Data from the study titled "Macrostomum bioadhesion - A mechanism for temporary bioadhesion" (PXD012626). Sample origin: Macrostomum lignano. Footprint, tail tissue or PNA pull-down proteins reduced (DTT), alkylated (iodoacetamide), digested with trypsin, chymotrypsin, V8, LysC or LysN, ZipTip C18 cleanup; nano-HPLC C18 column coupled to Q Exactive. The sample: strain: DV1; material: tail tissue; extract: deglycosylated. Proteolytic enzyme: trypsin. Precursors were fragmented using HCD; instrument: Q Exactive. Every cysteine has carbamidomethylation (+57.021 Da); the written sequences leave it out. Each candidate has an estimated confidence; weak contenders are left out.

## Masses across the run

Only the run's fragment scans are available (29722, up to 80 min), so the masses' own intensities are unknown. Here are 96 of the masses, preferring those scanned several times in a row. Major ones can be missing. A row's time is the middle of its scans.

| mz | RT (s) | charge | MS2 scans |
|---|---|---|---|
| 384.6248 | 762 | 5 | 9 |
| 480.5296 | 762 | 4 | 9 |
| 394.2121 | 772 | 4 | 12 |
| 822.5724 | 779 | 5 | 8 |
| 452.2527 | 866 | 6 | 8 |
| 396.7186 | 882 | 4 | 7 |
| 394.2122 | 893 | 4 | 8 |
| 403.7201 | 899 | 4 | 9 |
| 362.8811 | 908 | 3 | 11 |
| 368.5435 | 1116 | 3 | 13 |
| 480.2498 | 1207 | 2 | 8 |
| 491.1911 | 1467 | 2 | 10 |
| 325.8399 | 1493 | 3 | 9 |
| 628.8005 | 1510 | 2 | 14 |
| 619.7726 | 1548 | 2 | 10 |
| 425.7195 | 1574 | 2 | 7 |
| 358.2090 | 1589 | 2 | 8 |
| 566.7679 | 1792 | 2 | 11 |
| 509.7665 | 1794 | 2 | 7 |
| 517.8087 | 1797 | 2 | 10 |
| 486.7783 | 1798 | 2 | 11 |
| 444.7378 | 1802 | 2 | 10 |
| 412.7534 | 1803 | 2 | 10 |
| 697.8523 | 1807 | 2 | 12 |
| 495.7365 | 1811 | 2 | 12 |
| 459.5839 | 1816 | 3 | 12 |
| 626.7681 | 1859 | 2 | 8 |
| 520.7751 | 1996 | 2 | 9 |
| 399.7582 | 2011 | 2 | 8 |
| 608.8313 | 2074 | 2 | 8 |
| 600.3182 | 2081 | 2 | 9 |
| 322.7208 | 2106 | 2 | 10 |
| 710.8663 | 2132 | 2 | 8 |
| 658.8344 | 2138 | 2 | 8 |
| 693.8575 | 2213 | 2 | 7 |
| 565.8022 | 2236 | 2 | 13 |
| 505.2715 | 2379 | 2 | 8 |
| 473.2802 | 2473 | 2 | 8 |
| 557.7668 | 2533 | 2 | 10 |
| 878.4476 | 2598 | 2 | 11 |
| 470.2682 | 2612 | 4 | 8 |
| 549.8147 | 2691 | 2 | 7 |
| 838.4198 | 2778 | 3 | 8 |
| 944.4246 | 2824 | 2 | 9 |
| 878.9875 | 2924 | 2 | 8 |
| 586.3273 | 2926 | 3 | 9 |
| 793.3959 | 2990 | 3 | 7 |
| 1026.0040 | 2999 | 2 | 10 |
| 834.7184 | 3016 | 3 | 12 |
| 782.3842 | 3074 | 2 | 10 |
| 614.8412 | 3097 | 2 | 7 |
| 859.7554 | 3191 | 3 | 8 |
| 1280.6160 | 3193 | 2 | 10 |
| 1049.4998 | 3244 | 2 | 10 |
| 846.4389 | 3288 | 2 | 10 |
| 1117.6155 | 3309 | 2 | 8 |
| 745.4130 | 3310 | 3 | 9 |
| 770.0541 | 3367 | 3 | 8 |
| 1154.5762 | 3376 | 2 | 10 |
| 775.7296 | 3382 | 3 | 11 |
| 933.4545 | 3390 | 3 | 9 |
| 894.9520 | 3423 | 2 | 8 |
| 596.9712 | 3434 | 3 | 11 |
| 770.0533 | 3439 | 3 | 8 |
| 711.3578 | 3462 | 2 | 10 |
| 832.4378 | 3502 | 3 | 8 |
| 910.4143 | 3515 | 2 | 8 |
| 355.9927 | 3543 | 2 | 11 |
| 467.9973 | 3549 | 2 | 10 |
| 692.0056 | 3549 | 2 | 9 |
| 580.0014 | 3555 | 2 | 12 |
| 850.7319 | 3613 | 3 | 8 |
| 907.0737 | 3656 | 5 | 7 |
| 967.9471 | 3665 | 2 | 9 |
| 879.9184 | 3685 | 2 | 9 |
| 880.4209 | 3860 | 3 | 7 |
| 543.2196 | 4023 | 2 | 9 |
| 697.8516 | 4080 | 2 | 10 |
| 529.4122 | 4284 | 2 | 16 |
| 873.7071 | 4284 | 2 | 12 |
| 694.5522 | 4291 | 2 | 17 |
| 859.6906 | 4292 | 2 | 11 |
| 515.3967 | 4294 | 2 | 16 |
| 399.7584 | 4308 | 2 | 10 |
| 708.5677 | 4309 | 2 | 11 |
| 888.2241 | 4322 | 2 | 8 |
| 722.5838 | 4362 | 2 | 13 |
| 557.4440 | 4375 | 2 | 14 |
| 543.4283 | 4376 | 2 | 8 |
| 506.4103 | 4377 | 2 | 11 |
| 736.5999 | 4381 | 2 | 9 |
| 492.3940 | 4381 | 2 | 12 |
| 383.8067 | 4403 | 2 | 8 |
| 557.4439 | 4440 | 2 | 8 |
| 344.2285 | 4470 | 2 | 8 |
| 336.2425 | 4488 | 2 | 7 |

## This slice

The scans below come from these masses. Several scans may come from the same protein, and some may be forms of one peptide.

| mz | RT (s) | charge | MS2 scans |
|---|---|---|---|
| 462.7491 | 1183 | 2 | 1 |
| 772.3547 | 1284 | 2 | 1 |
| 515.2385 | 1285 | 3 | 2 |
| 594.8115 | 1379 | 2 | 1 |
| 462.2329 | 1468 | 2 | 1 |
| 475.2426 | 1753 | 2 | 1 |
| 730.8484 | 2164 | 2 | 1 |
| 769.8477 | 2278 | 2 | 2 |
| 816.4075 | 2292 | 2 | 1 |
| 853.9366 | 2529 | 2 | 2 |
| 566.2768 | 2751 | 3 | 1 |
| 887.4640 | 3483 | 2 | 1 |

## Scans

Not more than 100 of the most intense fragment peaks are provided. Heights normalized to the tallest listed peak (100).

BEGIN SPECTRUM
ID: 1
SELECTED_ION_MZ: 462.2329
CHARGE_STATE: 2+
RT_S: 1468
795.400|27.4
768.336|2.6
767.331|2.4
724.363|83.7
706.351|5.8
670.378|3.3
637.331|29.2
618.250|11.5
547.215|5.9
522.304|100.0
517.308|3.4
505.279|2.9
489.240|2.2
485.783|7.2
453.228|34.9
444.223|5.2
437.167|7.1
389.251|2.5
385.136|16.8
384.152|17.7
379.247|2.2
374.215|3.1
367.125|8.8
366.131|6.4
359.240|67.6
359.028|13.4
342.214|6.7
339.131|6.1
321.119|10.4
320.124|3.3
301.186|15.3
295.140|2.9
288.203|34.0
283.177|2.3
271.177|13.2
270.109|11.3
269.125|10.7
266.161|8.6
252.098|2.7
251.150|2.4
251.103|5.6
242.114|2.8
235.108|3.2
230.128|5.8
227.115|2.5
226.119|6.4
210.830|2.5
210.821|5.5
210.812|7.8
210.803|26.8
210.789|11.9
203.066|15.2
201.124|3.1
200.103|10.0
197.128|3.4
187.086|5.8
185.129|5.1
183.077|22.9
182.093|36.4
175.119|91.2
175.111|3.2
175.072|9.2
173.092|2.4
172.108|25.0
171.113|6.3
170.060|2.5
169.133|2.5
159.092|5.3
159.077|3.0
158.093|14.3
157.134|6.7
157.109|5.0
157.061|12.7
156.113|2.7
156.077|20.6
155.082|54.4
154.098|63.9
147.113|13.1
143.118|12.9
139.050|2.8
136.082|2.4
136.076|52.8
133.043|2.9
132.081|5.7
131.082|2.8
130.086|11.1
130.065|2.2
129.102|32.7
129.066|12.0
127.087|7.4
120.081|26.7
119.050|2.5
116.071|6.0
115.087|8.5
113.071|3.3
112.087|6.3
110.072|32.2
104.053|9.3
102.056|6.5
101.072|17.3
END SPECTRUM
Peak labels: y4 = 522.30, y1 = 175.12, y6 = 724.36, y3 = 359.24, immonium Y = 136.08, b2-H2O = 182.09, prec-H2O++ = 453.23, y2 = 288.20, y5 = 637.33, y7 = 795.40, a2 = 172.11, b2-NH3 = 183.08, b4-H2O = 384.15, a1 = 101.07, b4-NH3 = 385.14, internal-SD = 203.07, y1-NH3 = 158.09, y2-NH3 = 271.18, b6-H2O = 618.25, b3-NH3 = 270.11, b3-H2O = 269.13, b2 = 200.10, internal-SD-CO = 175.07, internal-ASDY = 437.17, internal-AL-CO = 157.13, y3-NH3 = 342.21, internal-SDY = 366.13, immonium R-NH3 = 112.09, b5-H2O = 547.22, y6-H2O = 706.35, internal-AL = 185.13, y1-H2O = 157.11, internal-YA = 235.11, internal-AS = 159.08, y4-NH3 = 505.28, internal-AS-CO = 131.08
Call: QASDYALR (prob. 0.99)

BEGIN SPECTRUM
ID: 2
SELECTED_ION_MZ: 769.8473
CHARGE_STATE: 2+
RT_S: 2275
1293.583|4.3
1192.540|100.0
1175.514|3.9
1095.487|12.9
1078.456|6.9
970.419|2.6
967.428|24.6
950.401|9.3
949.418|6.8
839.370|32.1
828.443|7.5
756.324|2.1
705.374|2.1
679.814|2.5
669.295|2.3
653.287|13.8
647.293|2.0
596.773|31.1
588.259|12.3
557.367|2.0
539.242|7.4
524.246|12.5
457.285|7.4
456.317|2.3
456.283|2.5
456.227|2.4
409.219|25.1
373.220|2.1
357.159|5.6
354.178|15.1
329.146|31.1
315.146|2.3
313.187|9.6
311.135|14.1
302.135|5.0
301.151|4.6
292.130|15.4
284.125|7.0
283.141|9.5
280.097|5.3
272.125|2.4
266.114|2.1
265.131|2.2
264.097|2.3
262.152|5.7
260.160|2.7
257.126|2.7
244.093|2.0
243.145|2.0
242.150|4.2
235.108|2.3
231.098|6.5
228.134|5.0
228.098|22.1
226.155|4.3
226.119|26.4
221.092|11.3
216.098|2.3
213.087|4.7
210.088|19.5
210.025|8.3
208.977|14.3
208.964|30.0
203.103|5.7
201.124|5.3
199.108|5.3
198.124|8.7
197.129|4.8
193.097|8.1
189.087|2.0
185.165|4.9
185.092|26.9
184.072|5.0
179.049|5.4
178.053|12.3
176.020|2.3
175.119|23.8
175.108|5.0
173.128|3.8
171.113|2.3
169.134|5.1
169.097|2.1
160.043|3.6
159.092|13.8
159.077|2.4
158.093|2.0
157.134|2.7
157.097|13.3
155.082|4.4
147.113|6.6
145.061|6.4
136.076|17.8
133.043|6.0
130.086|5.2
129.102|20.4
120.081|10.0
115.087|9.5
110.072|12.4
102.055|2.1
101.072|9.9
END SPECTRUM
Peak labels: y9 = 1192.54, y6 = 839.37, b4-H2O = 329.15, y9++ = 596.77, internal-TT-H2O = 185.09, internal-PQ = 226.12, y3 = 409.22, y7 = 967.43, y1 = 175.12, b3-H2O = 228.10, internal-PQQ = 354.18, y5 = 653.29, immonium W = 159.09, y8 = 1095.49, y4 = 524.25, y9-NH3++ = 588.26, immonium F = 120.08, immonium Q = 101.07, y7-NH3 = 950.40, internal-PQ-CO = 198.12, y8-H2O++ = 539.24, y8-NH3 = 1078.46, y7-H2O = 949.42, b2 = 145.06, internal-TT = 203.10, y2 = 262.15, internal-TP = 199.11, internal-TT-CO = 175.11, y10 = 1293.58, y9-NH3 = 1175.51, internal-QQ = 257.13, internal-TP-CO = 171.11, internal-FS = 235.11, internal-QW = 315.15, internal-PQQWE = 669.30, immonium E = 102.06, internal-ST = 189.09, y1-NH3 = 158.09, y10++ = 647.29
Call: GSTTPQQWEDFSR (prob. 0.99)

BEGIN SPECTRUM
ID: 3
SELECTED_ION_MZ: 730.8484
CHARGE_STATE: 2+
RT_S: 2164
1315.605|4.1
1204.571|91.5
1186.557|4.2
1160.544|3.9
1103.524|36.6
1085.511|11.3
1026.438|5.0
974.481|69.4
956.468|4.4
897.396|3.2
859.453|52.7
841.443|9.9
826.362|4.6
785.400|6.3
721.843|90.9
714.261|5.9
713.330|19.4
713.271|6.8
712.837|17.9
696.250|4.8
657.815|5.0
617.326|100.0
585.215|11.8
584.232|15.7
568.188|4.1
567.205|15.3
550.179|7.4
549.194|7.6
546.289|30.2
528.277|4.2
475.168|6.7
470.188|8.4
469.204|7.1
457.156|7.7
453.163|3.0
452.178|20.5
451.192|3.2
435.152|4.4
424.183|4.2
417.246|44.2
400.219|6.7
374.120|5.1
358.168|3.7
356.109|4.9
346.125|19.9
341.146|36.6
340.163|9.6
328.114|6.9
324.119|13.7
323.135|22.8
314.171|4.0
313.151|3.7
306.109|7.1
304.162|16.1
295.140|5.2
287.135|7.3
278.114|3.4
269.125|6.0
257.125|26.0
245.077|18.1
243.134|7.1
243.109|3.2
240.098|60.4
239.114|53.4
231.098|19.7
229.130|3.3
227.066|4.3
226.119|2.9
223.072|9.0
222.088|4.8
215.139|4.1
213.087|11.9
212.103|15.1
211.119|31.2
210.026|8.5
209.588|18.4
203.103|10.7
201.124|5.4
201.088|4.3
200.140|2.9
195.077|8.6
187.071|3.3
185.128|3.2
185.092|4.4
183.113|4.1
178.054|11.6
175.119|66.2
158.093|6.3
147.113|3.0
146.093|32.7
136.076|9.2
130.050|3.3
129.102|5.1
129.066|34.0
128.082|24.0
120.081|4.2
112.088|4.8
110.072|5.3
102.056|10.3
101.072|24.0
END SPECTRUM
Peak labels: y5 = 617.33, y10 = 1204.57, prec-H2O++ = 721.84, y8 = 974.48, y1 = 175.12, b2-NH3 = 240.10, b2-H2O = 239.11, y7 = 859.45, y3 = 417.25, b3-NH3 = 341.15, y9 = 1103.52, y4 = 546.29, b2 = 257.13, a1 = 101.07, internal-TED = 346.13, internal-TE = 231.10, internal-ED = 245.08, y2 = 304.16, b5-H2O = 584.23, internal-TE-H2O = 213.09, b5-NH3 = 585.22, y9-H2O = 1085.51, internal-TE-CO = 203.10, immonium E = 102.06, y7-H2O = 841.44, b3-H2O = 340.16, b4-NH3 = 470.19, y2-NH3 = 287.14, internal-EI = 243.13, b4-H2O = 469.20, internal-TED-H2O = 328.11, b6-H2O = 713.27, internal-TEDE = 475.17, y3-NH3 = 400.22, y1-NH3 = 158.09, b6-NH3 = 714.26, internal-EDE = 374.12, b9-H2O = 1026.44, y11-H2O++ = 657.82, internal-EDE-H2O = 356.11, immonium R-NH3 = 112.09, b7-H2O = 826.36, y8-H2O = 956.47, internal-ED-H2O = 227.07, internal-AE = 201.09, y4-H2O = 528.28, y10-H2O = 1186.56, internal-EI-CO = 215.14, y11-NH3 = 1315.61, internal-EIA = 314.17, b3 = 358.17, a2 = 229.13, internal-IA = 185.13, b8-H2O = 897.40
Call: QQTEDEIAELER (prob. 0.99)

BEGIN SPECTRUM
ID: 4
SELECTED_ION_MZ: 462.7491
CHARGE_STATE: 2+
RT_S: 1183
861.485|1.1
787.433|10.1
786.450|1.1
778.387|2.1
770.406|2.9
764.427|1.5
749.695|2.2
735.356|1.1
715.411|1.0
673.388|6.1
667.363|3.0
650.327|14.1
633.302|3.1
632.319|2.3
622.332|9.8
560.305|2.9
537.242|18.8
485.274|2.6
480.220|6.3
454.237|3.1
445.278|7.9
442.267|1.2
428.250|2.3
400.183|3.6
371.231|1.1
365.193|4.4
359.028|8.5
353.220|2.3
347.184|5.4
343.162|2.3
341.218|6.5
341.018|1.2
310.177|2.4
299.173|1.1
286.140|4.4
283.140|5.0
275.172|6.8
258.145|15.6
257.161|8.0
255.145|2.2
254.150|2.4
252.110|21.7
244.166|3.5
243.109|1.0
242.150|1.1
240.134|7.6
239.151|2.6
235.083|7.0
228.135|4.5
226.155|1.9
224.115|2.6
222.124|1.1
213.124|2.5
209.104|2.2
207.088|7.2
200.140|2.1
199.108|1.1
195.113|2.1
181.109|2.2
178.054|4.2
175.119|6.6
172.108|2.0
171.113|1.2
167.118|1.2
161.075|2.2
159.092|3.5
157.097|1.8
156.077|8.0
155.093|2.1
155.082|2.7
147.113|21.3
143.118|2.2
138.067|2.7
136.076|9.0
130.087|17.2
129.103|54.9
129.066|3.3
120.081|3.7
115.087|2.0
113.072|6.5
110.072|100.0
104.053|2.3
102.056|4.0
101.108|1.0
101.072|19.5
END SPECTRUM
Peak labels: immonium H = 110.07, y1-H2O = 129.10, b2 = 252.11, y1 = 147.11, immonium Q = 101.07, b5 = 537.24, y1-NH3 = 130.09, y2-NH3 = 258.15, b6 = 650.33, y7 = 787.43, a6 = 622.33, y2-H2O = 257.16, y4 = 445.28, b2-NH3 = 235.08, y2 = 275.17, b4 = 480.22, y6 = 673.39, b3-H2O = 347.18, internal-NL = 228.14, internal-LDG = 286.14, b3 = 365.19, internal-NLDG = 400.18, b6-NH3 = 633.30, prec-NH3++ = 454.24, y7-NH3 = 770.41, y5 = 560.31, a2 = 224.12, y4-NH3 = 428.25, internal-NLD = 343.16, b6-H2O = 632.32, internal-GL-CO = 143.12, b7 = 778.39, internal-NL-CO = 200.14, internal-GL = 171.11, y3-NH3 = 371.23, internal-LQ = 242.15, internal-GLQ = 299.17, immonium K = 101.11
Call: HNLDGLQK (prob. 0.99)

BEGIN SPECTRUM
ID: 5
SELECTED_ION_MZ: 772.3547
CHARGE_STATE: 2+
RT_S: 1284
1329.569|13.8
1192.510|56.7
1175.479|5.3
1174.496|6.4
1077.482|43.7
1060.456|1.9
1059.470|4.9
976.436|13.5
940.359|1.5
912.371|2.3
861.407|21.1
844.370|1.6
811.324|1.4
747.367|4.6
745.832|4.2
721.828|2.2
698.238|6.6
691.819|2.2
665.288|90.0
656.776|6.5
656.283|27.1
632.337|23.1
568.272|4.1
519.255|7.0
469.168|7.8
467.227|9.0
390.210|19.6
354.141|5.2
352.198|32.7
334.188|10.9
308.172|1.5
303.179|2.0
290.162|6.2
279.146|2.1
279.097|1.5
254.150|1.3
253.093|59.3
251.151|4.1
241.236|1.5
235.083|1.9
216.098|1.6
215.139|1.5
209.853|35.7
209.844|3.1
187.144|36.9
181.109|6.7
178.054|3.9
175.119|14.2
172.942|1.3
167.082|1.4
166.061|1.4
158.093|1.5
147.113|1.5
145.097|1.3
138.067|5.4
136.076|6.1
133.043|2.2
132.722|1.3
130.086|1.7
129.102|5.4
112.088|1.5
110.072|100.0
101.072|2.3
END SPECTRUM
Peak labels: immonium H = 110.07, y11++ = 665.29, internal-HD = 253.09, y10 = 1192.51, y9 = 1077.48, a2 = 187.14, b3 = 352.20, y11-H2O++ = 656.28, y5 = 632.34, y7 = 861.41, y3 = 390.21, y1 = 175.12, y11 = 1329.57, y8 = 976.44, b3-H2O = 334.19, b4 = 467.23, internal-HDTD = 469.17, y4 = 519.26, y11-NH3++ = 656.78, y10-H2O = 1174.50, y10-NH3 = 1175.48, internal-HDT = 354.14, y9-H2O = 1059.47, y6 = 747.37, internal-IH = 251.15, b5 = 568.27, b8 = 912.37, immonium Q = 101.07, y12++ = 721.83, y2 = 303.18, y9-NH3 = 1060.46, internal-SQ = 216.10, y1-NH3 = 158.09, immonium R-NH3 = 112.09, b2 = 215.14
Call: TIHDTDNDLESQR (prob. 0.99)

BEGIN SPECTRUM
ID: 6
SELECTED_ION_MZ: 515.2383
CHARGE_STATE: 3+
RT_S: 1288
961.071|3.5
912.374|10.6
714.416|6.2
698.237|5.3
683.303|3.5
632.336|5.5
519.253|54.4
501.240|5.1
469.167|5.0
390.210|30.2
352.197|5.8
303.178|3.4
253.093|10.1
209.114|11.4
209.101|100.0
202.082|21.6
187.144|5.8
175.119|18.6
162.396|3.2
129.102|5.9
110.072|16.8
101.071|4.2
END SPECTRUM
The same neutral mass as scan 5, at another charge and at about the same time. Shared peaks include scan 5's b3, b8, y1, y2, y3, y4 and y5.
Peak labels: y4 = 519.25, y3 = 390.21, y1 = 175.12, immonium H = 110.07, b8 = 912.37, internal-HD = 253.09, b3 = 352.20, a2 = 187.14, y5 = 632.34, y4-H2O = 501.24, internal-HDTD = 469.17, immonium Q = 101.07, b6 = 683.30, y2 = 303.18
Call: TIHDTDNDLESQR (prob. 0.99)

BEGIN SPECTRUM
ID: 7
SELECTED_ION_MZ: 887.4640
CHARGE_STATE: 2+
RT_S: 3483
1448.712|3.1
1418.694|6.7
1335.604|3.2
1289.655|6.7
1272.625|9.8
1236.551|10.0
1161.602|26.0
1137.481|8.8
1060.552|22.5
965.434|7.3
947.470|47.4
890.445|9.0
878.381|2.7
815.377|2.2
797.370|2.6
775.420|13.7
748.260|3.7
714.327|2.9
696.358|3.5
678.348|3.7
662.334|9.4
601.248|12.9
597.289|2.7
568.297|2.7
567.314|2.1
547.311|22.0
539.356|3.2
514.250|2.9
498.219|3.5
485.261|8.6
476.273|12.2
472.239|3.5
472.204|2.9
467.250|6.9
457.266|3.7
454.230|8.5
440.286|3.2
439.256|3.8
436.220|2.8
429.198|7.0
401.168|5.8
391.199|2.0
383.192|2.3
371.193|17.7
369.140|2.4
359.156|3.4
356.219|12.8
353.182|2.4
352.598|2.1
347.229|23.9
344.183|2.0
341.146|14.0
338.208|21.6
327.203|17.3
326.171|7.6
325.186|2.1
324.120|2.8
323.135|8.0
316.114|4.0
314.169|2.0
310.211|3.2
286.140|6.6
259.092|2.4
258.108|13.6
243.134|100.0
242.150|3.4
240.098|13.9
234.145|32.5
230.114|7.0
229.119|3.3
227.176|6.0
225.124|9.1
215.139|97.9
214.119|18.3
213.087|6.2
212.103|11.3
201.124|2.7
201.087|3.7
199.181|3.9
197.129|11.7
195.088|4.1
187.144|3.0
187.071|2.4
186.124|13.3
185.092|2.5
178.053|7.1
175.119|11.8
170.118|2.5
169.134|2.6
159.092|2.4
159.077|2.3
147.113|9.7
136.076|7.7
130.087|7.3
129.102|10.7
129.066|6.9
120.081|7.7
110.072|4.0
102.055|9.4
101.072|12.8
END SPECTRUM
Peak labels: b2 = 243.13, a2 = 215.14, y9 = 947.47, y2 = 234.15, y11 = 1161.60, y3 = 347.23, y10 = 1060.55, y5 = 547.31, b3-H2O = 338.21, internal-LEQ = 371.19, internal-EQT-H2O = 341.15, internal-EQ-H2O = 240.10, y7 = 775.42, internal-EQ = 258.11, immonium Q = 101.07, b3 = 356.22, y4 = 476.27, internal-QT-H2O = 212.10, y1-H2O = 129.10, y12-NH3 = 1272.63, y1 = 147.11, a1 = 102.06, y6 = 662.33, b2-H2O = 225.12, y8 = 890.45, b4 = 485.26, y1-NH3 = 130.09, internal-LDAE = 429.20, internal-QT = 230.11, b4-H2O = 467.25, y12 = 1289.66, y13 = 1418.69, internal-LGD = 286.14, internal-IL = 227.18, internal-GDLD = 401.17, internal-DAE = 316.11, internal-IL-CO = 199.18, a4 = 457.27, internal-AE = 201.09, b6-H2O = 696.36, internal-LEQT = 472.24, internal-EQT = 359.16, internal-DL = 229.12, internal-IS = 201.12, internal-LEQ-H2O = 353.18, internal-DA = 187.07, internal-DA-CO = 159.08, internal-AEI = 314.17
Call: EILEQTLGDLDAEISK (prob. 0.99)

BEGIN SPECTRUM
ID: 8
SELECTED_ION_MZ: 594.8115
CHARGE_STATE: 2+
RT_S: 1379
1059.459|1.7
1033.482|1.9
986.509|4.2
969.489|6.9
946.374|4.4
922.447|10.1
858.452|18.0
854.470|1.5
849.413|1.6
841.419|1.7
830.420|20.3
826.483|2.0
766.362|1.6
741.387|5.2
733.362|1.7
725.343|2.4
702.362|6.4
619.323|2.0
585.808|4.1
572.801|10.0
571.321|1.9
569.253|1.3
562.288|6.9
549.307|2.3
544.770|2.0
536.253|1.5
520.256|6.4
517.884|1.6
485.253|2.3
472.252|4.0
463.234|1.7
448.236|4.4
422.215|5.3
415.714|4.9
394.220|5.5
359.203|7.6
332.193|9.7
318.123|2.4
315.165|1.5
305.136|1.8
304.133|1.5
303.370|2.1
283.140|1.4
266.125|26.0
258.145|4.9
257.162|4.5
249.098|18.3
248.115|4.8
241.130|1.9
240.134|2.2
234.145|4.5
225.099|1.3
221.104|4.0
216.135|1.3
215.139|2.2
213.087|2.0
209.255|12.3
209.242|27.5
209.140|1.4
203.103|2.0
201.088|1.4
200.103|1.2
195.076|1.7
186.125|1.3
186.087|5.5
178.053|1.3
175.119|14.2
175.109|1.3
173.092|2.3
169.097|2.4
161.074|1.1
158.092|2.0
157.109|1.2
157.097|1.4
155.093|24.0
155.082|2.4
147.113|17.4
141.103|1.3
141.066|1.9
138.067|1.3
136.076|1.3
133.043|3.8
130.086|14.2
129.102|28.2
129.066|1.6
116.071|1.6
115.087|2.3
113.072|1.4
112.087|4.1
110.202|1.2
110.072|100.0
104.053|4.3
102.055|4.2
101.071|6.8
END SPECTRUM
Peak labels: y7 = 830.42, y1 = 175.12, b3 = 359.20, y8-NH3 = 969.49, b7 = 741.39, y7++ = 415.71, y3 = 448.24, y8 = 986.51, immonium E = 102.06, immonium R-NH3 = 112.09, prec-H2O++ = 585.81, immonium C(cam) = 133.04, y2-NH3 = 318.12, y8-NH3++ = 485.25, b2 = 203.10, y1-NH3 = 158.09, a8 = 826.48, y6 = 733.36, b8 = 854.47, a2 = 175.11, y1-H2O = 157.11
Call: TTRPGVELCR (prob. 0.90)

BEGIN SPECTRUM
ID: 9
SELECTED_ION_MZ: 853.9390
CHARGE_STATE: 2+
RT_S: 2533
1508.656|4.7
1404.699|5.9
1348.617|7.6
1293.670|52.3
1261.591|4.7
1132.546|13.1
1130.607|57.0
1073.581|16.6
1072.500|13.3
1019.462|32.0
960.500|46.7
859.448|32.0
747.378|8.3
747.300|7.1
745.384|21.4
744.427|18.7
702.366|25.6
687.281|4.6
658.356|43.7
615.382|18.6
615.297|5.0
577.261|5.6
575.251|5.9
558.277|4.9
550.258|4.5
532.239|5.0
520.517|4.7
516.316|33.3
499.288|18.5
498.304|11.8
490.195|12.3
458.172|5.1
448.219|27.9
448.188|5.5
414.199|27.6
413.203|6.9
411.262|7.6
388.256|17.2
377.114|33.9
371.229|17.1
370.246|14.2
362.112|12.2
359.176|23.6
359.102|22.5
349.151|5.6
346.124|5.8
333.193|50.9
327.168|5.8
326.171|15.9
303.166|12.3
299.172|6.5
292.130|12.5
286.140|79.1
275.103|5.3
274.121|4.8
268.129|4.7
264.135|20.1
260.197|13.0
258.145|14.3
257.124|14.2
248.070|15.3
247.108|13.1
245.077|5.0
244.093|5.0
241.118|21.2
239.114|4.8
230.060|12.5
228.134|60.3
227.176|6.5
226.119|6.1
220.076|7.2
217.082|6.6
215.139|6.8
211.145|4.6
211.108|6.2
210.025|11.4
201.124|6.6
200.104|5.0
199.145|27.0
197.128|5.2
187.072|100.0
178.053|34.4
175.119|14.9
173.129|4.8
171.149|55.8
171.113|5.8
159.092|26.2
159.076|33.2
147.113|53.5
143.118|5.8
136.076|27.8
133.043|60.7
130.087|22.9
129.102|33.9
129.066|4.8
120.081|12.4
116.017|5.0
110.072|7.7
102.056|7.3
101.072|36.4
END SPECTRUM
Peak labels: b2 = 187.07, b3 = 286.14, internal-VQ = 228.13, y10 = 1130.61, y1 = 147.11, y11 = 1293.67, y8 = 960.50, immonium Q = 101.07, y1-H2O = 129.10, y4 = 516.32, a2 = 159.08, y7 = 859.45, internal-VQYG = 448.22, immonium Y = 136.08, b4 = 414.20, y12-H2O++ = 702.37, y1-NH3 = 130.09, internal-QY-CO = 264.14, y6 = 744.43, y5 = 615.38, y4-NH3 = 499.29, y3 = 388.26, y3-NH3 = 371.23, y9 = 1073.58, a3 = 258.15, y3-H2O = 370.25, internal-QQ = 257.12, y2 = 260.20, internal-QY = 292.13, y4-H2O = 498.30, immonium E = 102.06, internal-LT = 215.14, internal-TD = 217.08, internal-AVQ = 299.17, y12-NH3 = 1404.70, internal-AV-CO = 143.12, internal-AV = 171.11, internal-TDE = 346.12, b5 = 577.26, internal-QYG = 349.15, internal-LT-H2O = 197.13, internal-DE = 245.08, b3-H2O = 268.13
Call: DAVQYGLTDEVQQIK (prob. 0.99)

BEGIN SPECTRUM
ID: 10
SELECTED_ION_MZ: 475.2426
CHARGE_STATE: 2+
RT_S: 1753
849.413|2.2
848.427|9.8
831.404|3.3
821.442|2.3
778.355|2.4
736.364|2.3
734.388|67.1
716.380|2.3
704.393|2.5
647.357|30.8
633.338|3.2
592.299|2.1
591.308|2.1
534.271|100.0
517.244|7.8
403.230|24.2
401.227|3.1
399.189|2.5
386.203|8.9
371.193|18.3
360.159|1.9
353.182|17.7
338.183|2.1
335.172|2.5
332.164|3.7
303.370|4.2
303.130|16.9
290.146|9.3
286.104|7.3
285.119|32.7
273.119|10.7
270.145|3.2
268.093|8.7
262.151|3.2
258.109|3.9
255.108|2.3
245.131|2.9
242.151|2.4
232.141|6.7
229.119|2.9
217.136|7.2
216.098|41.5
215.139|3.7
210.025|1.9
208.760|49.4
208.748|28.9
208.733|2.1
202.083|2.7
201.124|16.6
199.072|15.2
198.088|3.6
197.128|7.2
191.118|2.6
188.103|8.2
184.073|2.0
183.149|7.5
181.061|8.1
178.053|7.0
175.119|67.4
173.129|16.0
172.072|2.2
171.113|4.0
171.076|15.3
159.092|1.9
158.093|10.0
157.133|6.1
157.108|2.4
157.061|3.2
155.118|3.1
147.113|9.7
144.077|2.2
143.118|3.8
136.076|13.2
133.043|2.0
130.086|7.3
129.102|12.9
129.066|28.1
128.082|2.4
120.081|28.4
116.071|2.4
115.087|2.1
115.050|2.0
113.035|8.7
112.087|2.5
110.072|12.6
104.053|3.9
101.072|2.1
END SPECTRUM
Peak labels: y4 = 534.27, y1 = 175.12, y6 = 734.39, b2 = 216.10, b3-H2O = 285.12, y5 = 647.36, y3 = 403.23, b3 = 303.13, internal-SI = 201.12, internal-SI-CO = 173.13, b2-NH3 = 199.07, y2-NH3 = 273.12, y1-NH3 = 158.09, y7 = 848.43, y2 = 290.15, y3-NH3 = 386.20, a2 = 188.10, y4-NH3 = 517.24, b3-NH3 = 286.10, internal-IM-CO = 217.14, immonium M = 104.05, internal-SIM = 332.16, b2-H2O = 198.09, y7-NH3 = 831.40, internal-IM = 245.13, internal-LD = 229.12, internal-NS = 202.08, immonium R-NH3 = 112.09, b4-NH3 = 399.19, y1-H2O = 157.11, y6-H2O = 716.38, internal-NS-H2O = 184.07, internal-MLD = 360.16
Call: TNSIMLDR (prob. 0.99)

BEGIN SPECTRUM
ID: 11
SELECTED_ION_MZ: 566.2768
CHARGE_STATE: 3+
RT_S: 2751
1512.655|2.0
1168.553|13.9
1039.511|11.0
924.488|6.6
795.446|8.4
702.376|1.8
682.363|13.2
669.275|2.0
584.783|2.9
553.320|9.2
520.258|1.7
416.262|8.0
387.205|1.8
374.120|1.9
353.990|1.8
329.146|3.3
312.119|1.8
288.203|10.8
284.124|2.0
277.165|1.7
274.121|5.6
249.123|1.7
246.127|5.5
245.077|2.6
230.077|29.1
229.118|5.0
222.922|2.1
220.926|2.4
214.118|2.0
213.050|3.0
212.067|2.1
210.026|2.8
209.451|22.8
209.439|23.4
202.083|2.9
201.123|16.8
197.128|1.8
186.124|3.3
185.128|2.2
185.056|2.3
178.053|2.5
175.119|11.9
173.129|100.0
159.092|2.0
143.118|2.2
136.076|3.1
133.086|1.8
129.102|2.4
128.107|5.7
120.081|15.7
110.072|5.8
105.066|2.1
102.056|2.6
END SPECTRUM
Peak labels: a2 = 173.13, internal-DN = 230.08, b2 = 201.12, y9 = 1168.55, y5 = 682.36, y1 = 175.12, y8 = 1039.51, y2 = 288.20, y4 = 553.32, y6 = 795.45, y3 = 416.26, y7 = 924.49, immonium H = 110.07, internal-ID = 229.12, internal-NV-CO = 186.12, internal-DNV = 329.15, internal-DN-CO = 202.08, y9++ = 584.78, internal-ED = 245.08, immonium E = 102.06, internal-NV = 214.12, internal-EDE = 374.12, y8++ = 520.26, y4++ = 277.17
Call: SIDNVEDEIEHQLR (prob. 0.99)

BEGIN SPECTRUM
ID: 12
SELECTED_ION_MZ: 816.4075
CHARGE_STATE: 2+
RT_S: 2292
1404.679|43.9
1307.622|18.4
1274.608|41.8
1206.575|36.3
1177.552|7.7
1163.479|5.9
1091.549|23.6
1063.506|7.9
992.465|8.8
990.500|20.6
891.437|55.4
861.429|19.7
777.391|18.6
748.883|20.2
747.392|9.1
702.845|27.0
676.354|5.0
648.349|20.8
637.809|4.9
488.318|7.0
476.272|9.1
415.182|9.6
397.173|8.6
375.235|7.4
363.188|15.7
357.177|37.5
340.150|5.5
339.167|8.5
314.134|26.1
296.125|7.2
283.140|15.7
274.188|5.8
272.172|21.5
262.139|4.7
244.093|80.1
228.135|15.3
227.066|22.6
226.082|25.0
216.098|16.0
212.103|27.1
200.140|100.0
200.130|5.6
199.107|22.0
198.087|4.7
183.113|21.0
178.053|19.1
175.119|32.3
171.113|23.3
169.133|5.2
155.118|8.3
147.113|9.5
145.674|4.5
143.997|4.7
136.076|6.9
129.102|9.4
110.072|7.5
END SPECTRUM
Peak labels: a2 = 200.14, y7 = 891.44, y12 = 1404.68, y10 = 1206.58, y1 = 175.12, y12++ = 702.85, internal-PTD = 314.13, y9 = 1091.55, internal-PT-CO = 171.11, internal-PT = 199.11, y5 = 648.35, y8 = 990.50, y6 = 777.39, y11 = 1307.62, b2 = 228.14, internal-PTDT = 415.18, y3 = 375.24, internal-PTD-H2O = 296.13, y4 = 488.32, y2 = 274.19
Call: NLPTDTVNECLTVR (prob. 0.99)
Probable second peptide in the scan: QDLPNAMNAAEITDK, 2+, precursor 815.89. Ions: y1 = 147.11, b2 = 244.09, y2 = 262.14, b3 = 357.18, y3 = 363.19, y4 = 476.27, y6 = 676.35, y7 = 747.39, y8 = 861.43, y9 = 992.47, y10 = 1063.51, y11 = 1177.55, y12 = 1274.61

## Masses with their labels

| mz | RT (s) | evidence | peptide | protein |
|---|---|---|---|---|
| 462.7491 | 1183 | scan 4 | HNLDGLQK | Tektin (A0A267F8D0) |
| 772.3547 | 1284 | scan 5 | TIHDTDNDLESQR | Tektin (A0A267F8D0) |
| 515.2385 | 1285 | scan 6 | TIHDTDNDLESQR | Tektin (A0A267F8D0) |
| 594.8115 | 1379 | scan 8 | TTRPGVELCR | Tektin (A0A267F8D0) |
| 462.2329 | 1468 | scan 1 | QASDYALR | Tektin (A0A267F8D0) |
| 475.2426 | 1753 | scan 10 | TNSIMLDR | Tektin (A0A267F8D0) |
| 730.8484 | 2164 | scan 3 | QQTEDEIAELER | Tektin (A0A267F8D0) |
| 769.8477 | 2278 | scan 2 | GSTTPQQWEDFSR | Tektin (A0A267F8D0) |
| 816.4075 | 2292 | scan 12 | NLPTDTVNECLTVR | Tektin (A0A267F8D0) |
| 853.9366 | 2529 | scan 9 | DAVQYGLTDEVQQIK | Tektin (A0A267F8D0) |
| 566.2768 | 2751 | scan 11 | SIDNVEDEIEHQLR | Tektin (A0A267F8D0) |
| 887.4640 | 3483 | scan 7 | EILEQTLGDLDAEISK | a variant or close relative of Tektin (A0A267F8D0) |

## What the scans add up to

- Scans 1, 2, 3, 4, 5, 6, 7, 8, 9, 10, 11 and 12: 11 peptides of Tektin (BOX15_Mlig027076g1, A0A267F8D0) or of its close relatives.